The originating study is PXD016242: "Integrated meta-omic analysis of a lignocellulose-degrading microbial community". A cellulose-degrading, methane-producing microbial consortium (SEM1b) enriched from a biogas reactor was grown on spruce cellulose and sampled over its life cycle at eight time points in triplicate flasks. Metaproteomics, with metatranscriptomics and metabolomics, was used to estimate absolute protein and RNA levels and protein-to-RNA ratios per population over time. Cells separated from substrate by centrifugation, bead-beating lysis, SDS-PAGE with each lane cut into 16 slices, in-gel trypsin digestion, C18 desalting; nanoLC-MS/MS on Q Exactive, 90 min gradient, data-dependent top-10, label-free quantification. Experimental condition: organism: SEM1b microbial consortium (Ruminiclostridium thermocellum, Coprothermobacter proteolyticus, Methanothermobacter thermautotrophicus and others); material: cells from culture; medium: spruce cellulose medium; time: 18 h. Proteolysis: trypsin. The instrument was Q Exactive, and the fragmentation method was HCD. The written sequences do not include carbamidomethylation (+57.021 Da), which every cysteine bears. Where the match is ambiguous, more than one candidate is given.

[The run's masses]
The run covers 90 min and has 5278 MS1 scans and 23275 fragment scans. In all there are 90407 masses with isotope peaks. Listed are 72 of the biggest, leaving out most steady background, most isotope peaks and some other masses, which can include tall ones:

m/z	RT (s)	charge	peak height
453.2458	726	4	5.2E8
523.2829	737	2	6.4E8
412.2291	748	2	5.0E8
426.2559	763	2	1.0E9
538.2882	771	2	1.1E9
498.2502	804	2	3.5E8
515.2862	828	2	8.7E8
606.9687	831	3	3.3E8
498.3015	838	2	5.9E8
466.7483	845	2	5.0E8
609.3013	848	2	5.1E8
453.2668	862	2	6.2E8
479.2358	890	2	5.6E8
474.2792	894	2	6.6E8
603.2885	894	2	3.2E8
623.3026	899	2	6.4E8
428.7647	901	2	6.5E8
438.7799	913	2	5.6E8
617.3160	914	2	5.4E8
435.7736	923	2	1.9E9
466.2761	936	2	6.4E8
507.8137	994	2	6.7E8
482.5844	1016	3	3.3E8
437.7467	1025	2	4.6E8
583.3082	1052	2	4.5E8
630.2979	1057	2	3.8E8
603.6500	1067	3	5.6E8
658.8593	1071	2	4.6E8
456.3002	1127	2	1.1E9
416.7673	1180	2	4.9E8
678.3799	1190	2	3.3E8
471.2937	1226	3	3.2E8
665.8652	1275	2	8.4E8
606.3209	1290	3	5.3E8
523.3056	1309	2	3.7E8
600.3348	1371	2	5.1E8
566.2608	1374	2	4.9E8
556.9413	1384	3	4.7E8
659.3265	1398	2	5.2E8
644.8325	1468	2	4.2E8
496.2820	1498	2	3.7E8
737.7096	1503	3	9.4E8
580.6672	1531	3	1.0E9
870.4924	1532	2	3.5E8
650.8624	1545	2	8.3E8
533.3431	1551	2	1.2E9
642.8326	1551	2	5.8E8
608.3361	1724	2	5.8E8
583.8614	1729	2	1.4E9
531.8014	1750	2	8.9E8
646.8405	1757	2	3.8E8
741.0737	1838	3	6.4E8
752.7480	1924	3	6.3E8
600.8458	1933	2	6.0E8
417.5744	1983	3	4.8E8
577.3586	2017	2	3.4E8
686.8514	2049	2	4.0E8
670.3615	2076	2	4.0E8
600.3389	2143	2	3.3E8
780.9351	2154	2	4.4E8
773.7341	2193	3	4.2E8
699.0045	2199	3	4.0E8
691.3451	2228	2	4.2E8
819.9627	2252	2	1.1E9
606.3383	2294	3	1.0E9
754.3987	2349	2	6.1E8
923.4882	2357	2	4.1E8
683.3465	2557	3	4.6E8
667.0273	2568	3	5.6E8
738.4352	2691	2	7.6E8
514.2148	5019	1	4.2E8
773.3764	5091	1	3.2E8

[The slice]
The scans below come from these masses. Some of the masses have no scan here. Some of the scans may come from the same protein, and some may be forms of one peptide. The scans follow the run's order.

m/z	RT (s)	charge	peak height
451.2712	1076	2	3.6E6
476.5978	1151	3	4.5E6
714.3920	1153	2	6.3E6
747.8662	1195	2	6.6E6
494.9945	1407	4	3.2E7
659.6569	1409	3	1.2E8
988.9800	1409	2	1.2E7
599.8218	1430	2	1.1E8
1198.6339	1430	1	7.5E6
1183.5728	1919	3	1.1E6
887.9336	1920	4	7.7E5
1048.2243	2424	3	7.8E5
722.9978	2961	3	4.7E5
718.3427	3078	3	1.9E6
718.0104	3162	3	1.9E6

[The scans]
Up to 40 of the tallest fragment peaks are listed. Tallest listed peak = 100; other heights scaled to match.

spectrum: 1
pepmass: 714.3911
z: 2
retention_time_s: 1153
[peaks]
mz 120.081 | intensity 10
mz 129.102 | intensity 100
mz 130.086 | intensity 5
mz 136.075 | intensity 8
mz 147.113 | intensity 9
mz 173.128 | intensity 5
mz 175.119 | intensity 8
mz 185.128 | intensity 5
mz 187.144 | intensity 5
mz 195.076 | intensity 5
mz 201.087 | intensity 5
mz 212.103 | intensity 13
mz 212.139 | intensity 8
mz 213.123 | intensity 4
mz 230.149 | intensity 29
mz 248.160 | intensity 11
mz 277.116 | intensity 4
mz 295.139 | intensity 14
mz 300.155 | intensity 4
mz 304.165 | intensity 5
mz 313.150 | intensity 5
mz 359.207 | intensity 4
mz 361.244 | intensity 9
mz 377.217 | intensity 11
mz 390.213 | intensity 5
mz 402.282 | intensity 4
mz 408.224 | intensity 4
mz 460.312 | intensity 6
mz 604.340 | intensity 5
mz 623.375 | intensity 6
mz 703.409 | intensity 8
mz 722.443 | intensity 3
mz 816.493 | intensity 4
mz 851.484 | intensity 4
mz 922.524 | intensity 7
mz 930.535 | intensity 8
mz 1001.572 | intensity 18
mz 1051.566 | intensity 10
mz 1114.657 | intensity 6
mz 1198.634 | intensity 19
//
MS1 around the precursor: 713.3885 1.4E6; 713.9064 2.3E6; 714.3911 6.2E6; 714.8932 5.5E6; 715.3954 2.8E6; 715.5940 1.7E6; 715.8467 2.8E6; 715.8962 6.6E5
Candidate: TKFEAEVYVLTK
Confidence: 0.99
From: Elongation factor Tu (tuf, A0A1H3D2Z4, Tepidimicrobium xylanilyticum)
What each peak is: 147.113 [y1]; 248.160 [y2]; 361.244 [y3]; 460.312 [y4]; 623.375 [y5]; 722.443 [y6]; 851.484 [y7]; 922.524 [y8]; 1051.566 [y9]; 1198.634 [y10]; 230.149 [b2]; 377.217 [b3]; 129.102 [y1-H2O]; 130.086 [y1-NH3]; 212.139 [b2-H2O]; 213.123 [b2-NH3]; 359.207 [b3-H2O]; 201.087 [int EA]; 277.116 [int FE]; 300.155 [int AEV]; 120.081 [imm(F)]; 136.075 [imm(Y)]

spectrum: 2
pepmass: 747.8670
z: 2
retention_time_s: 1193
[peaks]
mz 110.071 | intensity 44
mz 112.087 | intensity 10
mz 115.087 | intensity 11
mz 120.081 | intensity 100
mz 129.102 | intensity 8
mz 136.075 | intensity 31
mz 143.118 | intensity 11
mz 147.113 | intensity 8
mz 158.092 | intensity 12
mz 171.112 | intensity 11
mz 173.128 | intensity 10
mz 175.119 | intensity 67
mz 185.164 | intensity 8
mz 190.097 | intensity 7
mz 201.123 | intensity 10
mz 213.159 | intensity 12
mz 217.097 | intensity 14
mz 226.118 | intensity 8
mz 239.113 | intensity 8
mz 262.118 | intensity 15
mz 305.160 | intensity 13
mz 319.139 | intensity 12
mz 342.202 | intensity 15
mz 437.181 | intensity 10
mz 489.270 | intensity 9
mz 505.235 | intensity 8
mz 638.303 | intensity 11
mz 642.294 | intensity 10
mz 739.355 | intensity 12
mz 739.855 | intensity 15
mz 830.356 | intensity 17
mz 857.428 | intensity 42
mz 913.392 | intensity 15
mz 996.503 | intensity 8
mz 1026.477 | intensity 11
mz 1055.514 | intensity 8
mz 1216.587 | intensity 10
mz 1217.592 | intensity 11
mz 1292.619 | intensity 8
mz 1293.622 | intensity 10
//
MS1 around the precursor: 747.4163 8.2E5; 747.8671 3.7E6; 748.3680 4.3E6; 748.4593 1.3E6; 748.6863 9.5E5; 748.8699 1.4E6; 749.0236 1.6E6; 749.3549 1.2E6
Candidate: FNGYRPQFYFR
Confidence: 0.80
Alternative assignments: another sequence or form - 0.20
From: Elongation factor Tu (tuf, A0A1H3D2Z4, Tepidimicrobium xylanilyticum), if the peptide is right
What each peak is: 175.119 [y1]; 857.428 [y6]; 262.118 [b2]; 319.139 [b3]; 638.303 [b5]; 158.092 [y1-NH3]; 305.160 [y2-NH3]; 996.503 [y7-NH3]; 1216.587 [y9-NH3]; 739.355 [prec-NH3++]; 226.118 [int PQ]; 112.087 [imm(R-NH3)]; 120.081 [imm(F)]; 136.075 [imm(Y)]; 739.855 [prec-NH3++ isotope]; 1217.592 [y9-NH3 isotope]

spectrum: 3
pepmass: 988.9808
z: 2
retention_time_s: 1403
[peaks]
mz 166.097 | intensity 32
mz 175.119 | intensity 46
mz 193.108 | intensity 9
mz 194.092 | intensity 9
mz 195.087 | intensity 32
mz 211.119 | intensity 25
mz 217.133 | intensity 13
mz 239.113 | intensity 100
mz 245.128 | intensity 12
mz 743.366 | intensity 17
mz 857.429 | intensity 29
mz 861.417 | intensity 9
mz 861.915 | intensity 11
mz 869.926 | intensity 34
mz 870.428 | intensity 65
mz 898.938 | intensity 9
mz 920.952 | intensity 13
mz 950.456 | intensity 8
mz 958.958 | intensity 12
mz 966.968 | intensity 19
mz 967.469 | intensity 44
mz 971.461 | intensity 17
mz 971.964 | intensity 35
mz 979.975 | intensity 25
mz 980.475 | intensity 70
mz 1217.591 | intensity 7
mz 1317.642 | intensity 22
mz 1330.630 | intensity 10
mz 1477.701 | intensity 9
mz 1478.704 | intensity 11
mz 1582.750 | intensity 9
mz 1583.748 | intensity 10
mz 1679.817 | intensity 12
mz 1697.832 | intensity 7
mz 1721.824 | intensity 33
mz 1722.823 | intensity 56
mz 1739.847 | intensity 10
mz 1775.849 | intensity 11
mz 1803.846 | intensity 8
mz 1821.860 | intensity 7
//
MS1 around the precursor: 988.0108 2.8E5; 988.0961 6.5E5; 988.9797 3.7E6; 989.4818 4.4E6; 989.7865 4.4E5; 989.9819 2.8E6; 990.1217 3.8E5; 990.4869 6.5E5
Candidate: HTPFFNGYRPQFYFR
Confidence: 0.90
From: Elongation factor Tu (tuf, A0A1H3D2Z4, Tepidimicrobium xylanilyticum)
What each peak is: 175.119 [y1]; 857.429 [y6]; 869.926 [y13++]; 239.113 [b2]; 1217.591 [b10]; 1330.630 [y10-NH3]; 1477.701 [y11-NH3]; 1721.824 [y13-NH3]; 861.417 [y13-NH3++]; 211.119 [a2]; 979.975 [prec-H2O++]; 980.475 [prec-NH3++]; 217.133 [int PF-CO]; 245.128 [int PF]; 861.915 [y13-NH3++ isotope]; 870.428 [y13++ isotope]; 1478.704 [y11-NH3 isotope]; 1722.823 [y13-NH3 isotope]

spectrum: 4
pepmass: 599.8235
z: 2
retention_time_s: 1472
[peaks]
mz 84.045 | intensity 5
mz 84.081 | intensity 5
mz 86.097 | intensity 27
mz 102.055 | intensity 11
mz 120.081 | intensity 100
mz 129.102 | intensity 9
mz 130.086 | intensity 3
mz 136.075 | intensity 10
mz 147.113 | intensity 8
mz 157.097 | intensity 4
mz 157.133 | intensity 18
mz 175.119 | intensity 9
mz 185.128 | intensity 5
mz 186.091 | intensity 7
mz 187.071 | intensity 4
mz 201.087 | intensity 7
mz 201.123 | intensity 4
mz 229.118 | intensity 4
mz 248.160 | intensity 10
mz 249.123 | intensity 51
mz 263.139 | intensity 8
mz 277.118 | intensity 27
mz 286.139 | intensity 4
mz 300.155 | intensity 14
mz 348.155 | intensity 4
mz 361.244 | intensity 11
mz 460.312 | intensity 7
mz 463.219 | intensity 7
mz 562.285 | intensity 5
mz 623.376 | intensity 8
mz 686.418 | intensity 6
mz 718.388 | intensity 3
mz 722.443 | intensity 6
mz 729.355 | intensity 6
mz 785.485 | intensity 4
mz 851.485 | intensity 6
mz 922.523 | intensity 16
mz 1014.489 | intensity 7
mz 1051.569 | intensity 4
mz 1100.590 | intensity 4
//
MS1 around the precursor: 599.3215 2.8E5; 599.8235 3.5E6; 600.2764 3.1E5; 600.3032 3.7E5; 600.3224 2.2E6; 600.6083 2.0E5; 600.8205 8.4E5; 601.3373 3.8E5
Compared with scan 1, this peptide measures about 229.14 Da lighter. The peaks in common include scan 1's y2, y3, y4, y5, y6, y7, y8 and y9.
Candidate: FEAEVYVLTK
Confidence: 0.99
From: Elongation factor Tu (tuf, A0A1H3D2Z4, Tepidimicrobium xylanilyticum)
What each peak is: 147.113 [y1]; 248.160 [y2]; 361.244 [y3]; 460.312 [y4]; 623.376 [y5]; 722.443 [y6]; 851.485 [y7]; 922.523 [y8]; 1051.569 [y9]; 277.118 [b2]; 348.155 [b3]; 129.102 [y1-H2O]; 130.086 [y1-NH3]; 249.123 [a2]; 201.087 [int EA]; 201.123 [int EV-CO]; 229.118 [int EV]; 263.139 [int VY]; 300.155 [int AEV]; 463.219 [int AEVY]; 84.045 [imm(E-H2O)]; 84.081 [imm(K-NH3)]; 86.097 [imm(L/I)]; 102.055 [imm(E)]; 120.081 [imm(F)]; 136.075 [imm(Y)]

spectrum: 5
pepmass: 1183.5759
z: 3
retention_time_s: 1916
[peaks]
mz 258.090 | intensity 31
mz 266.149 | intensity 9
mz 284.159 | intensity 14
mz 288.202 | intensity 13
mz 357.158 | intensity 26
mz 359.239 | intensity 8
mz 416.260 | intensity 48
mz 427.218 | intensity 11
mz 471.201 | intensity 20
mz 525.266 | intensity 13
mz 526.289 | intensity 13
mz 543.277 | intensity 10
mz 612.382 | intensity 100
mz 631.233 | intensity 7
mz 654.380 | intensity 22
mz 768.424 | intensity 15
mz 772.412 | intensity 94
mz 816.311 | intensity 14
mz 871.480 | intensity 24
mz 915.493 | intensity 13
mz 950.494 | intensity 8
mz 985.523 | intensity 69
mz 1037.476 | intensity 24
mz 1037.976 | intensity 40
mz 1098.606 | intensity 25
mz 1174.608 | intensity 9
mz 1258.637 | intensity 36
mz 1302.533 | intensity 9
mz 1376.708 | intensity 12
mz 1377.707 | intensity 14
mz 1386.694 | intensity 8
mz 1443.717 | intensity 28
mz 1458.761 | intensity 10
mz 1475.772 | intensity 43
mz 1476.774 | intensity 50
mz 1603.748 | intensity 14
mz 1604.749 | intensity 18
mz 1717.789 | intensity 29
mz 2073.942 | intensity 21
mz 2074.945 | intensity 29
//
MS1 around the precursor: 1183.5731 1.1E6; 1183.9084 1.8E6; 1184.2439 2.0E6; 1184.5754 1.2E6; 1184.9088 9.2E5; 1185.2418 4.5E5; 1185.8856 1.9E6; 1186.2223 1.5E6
Candidate: TTVSTAFNKPLSEVPCVNCGQCINVCPVGALR
Confidence: 0.99
From: Hydrogenase, Fe-only (Cthe_0342, A3DCA1, Acetivibrio thermocellus)
What each peak is: 288.202 [y2]; 359.239 [y3]; 416.260 [y4]; 612.382 [y6]; 772.412 [y7]; 871.480 [y8]; 985.523 [y9]; 1098.606 [y10]; 1258.637 [y11]; 1386.694 [y12]; 1443.717 [y13]; 1603.748 [y14]; 1717.789 [y15]; 2073.942 [y18]; 1037.476 [y18++]; 950.494 [b9]; 1376.708 [b13]; 1475.772 [b14]; 284.159 [b3-H2O]; 543.277 [b6-H2O]; 258.090 [int PC]; 357.158 [int VPC]; 427.218 [int PLSE]; 471.201 [int PCVN]; 526.289 [int PLSEV]; 631.233 [int PCVNC]; 1037.976 [y18++ isotope]; 1377.707 [b13 isotope]; 1476.774 [b14 isotope]; 1604.749 [y14 isotope]; 2074.945 [y18 isotope]

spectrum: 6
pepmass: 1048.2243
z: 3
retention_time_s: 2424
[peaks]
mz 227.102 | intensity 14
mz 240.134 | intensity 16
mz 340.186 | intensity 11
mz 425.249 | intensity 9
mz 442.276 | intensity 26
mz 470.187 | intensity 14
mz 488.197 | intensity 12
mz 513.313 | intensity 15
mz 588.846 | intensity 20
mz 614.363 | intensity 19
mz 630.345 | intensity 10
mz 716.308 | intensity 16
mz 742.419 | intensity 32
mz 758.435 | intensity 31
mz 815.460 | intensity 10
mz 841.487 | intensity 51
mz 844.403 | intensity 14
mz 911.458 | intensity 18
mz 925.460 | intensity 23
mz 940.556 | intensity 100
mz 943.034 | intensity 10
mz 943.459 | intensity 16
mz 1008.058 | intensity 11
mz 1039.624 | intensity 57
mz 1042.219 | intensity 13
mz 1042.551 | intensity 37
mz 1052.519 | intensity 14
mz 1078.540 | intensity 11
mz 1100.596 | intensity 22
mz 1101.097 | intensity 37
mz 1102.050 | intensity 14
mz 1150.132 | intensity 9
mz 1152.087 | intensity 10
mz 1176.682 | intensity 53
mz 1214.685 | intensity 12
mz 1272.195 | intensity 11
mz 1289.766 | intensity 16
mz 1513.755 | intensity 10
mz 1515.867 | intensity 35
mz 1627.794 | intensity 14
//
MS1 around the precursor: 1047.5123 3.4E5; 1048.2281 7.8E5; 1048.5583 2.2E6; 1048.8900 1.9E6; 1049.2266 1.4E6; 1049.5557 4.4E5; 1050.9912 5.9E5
Candidate: EKDDIDKVWEALANPELHVVVQTAPAVR
Confidence: 0.99
From: Hydrogenase, Fe-only (Cthe_0342, A3DCA1, Acetivibrio thermocellus)
What each peak is: 442.276 [y4]; 513.313 [y5]; 614.363 [y6]; 742.419 [y7]; 841.487 [y8]; 940.556 [y9]; 1039.624 [y10]; 1176.682 [y11]; 588.846 [y11++]; 1289.766 [y12]; 1515.867 [y14]; 758.435 [y14++]; 815.460 [y15++]; 943.034 [y18++]; 1100.596 [y20++]; 1150.132 [y21++]; 488.197 [b4]; 716.308 [b6]; 844.403 [b7]; 1513.755 [b13]; 1627.794 [b14]; 1052.519 [b18++]; 1102.050 [b19++]; 425.249 [y4-NH3]; 240.134 [b2-H2O]; 470.187 [b4-H2O]; 925.460 [b8-H2O]; 1042.219 [prec-H2O+++]; 1042.551 [prec-NH3+++]; 227.102 [int PE]; 340.186 [int PEL]; 1101.097 [y20++ isotope]

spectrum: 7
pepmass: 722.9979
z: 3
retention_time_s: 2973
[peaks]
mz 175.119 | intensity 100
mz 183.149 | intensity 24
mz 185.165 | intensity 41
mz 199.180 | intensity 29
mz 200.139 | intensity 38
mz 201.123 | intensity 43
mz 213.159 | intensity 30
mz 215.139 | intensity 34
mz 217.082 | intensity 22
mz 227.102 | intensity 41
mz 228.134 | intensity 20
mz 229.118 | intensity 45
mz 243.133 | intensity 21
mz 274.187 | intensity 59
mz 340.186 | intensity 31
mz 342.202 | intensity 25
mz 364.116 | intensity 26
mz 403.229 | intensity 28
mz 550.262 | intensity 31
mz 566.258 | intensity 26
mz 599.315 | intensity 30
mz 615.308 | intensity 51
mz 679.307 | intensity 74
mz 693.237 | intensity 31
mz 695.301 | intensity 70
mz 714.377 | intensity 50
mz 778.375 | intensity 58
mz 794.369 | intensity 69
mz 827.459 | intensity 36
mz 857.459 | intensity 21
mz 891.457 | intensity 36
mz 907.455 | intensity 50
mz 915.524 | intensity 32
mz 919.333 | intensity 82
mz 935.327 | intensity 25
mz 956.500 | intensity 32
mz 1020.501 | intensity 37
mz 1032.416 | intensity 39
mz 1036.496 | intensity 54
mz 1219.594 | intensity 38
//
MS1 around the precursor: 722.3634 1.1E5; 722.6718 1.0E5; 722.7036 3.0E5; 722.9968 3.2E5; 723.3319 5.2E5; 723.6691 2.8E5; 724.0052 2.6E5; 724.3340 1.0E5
Candidate: ADM[+15.9949]VDDEELIELVEM[+15.9949]EVR
Confidence: 0.90
From: Elongation factor Tu (tuf, A0A1H3D2Z4, Tepidimicrobium xylanilyticum)
What each peak is: 175.119 [y1]; 274.187 [y2]; 403.229 [y3]; 550.262 [y4]; 679.307 [y5]; 778.375 [y6]; 891.457 [y7]; 1020.501 [y8]; 615.308 [y5-CH4SO]; 714.377 [y6-CH4SO]; 827.459 [y7-CH4SO]; 956.500 [y8-CH4SO]; 342.202 [int ELV]

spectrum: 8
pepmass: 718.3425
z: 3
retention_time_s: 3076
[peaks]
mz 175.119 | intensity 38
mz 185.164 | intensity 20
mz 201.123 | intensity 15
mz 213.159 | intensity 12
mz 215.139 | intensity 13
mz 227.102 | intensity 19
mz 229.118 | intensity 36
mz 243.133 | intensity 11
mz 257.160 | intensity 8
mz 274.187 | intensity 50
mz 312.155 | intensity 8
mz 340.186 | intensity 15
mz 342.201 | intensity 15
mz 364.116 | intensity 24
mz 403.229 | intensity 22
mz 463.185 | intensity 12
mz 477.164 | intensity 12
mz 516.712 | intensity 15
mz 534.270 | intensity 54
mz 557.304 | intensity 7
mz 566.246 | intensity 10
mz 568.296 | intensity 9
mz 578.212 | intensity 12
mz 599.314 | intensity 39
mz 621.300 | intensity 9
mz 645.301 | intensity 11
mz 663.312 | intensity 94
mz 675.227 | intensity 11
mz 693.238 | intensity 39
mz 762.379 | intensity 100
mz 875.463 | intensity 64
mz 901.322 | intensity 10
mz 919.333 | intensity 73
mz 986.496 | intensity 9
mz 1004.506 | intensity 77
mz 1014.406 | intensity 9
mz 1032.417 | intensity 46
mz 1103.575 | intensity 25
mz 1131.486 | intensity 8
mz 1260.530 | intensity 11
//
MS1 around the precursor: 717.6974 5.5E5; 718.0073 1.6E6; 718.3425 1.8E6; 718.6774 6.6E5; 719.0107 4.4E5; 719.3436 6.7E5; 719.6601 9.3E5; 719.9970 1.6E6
Candidate: ADM[+15.9949]VDDEELIELVEMEVR as its M+2 isotope
Confidence: 0.45
Alternative assignments: another sequence or form - 0.55
From: Elongation factor Tu (tuf, A0A1H3D2Z4, Tepidimicrobium xylanilyticum), if the peptide is right
What each peak is: 175.119 [y1]; 274.187 [y2]; 403.229 [y3]; 534.270 [y4]; 663.312 [y5]; 762.379 [y6]; 875.463 [y7]; 1004.506 [y8]; 257.160 [y2-NH3]; 645.301 [y5-H2O]; 986.496 [y8-H2O]; 185.164 [int LV-CO]; 201.123 [int VE-CO]; 213.159 [int LV]; 215.139 [int EL-CO]; 229.118 [int VE]; 243.133 [int EL]; 342.201 [int ELV]; 477.164 [int DM[+15.9949]VD]

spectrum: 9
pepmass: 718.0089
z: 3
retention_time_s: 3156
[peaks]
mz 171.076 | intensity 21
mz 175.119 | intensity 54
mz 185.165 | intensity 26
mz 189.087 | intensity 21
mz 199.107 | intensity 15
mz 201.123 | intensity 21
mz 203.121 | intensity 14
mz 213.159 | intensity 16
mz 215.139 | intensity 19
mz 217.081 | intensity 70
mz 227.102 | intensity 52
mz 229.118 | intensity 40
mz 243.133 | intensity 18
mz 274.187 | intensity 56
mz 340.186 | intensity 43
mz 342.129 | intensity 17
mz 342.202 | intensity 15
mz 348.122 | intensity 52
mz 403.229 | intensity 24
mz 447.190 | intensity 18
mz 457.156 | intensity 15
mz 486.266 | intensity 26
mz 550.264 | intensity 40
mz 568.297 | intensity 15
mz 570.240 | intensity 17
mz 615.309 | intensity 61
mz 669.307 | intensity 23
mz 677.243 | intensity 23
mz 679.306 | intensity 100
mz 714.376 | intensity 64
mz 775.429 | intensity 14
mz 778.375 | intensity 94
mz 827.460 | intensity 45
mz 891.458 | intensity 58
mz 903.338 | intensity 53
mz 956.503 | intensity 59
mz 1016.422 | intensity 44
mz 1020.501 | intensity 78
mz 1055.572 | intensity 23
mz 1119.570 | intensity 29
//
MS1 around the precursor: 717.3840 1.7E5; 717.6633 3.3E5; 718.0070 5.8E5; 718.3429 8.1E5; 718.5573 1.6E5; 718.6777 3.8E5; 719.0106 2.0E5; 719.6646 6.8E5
Candidate: ADMVDDEELIELVEM[+15.9949]EVR as its M+1 isotope
Confidence: 0.90
From: Elongation factor Tu (tuf, A0A1H3D2Z4, Tepidimicrobium xylanilyticum)
What each peak is: 175.119 [y1]; 274.187 [y2]; 403.229 [y3]; 550.264 [y4]; 679.306 [y5]; 778.375 [y6]; 891.458 [y7]; 1020.501 [y8]; 486.266 [y4-CH4SO]; 615.309 [y5-CH4SO]; 714.376 [y6-CH4SO]; 827.460 [y7-CH4SO]; 956.503 [y8-CH4SO]; 342.202 [int ELV]

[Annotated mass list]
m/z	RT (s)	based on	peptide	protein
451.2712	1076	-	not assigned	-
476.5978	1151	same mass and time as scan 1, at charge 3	TKFEAEVYVLTK	tuf
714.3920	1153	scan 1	TKFEAEVYVLTK	tuf
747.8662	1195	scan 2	FNGYRPQFYFR (uncertain)	tuf, if the peptide is right
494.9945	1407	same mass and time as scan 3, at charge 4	HTPFFNGYRPQFYFR	tuf
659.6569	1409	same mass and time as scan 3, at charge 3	HTPFFNGYRPQFYFR	tuf
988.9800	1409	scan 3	HTPFFNGYRPQFYFR	tuf
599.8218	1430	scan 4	FEAEVYVLTK	tuf
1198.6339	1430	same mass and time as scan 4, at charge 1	FEAEVYVLTK	tuf
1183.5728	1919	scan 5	TTVSTAFNKPLSEVPCVNCGQCINVCPVGALR	Hydrogenase, Fe-only (A3DCA1)
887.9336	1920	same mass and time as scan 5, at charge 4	TTVSTAFNKPLSEVPCVNCGQCINVCPVGALR	Hydrogenase, Fe-only (A3DCA1)
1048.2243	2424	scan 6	EKDDIDKVWEALANPELHVVVQTAPAVR	Hydrogenase, Fe-only (A3DCA1)
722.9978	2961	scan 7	ADM[+15.9949]VDDEELIELVEM[+15.9949]EVR	tuf
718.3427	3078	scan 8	ADM[+15.9949]VDDEELIELVEMEVR as its M+2 isotope (only a guess)	tuf, if the peptide is right
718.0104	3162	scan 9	ADMVDDEELIELVEM[+15.9949]EVR as its M+1 isotope	tuf

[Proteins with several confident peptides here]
- Scans 1, 3, 4, 7 and 9: 4 peptides of Elongation factor Tu (tuf, A0A1H3D2Z4, Tepidimicrobium xylanilyticum). These scans cover residues 139-156, 306-317 and 323-337 of its 397 residues. Scans 2 and 8 may belong here too.
- Scans 5 and 6: 2 peptides of Hydrogenase, Fe-only (Cthe_0342, A3DCA1, Acetivibrio thermocellus). These scans cover residues 176-235 of its 582 residues.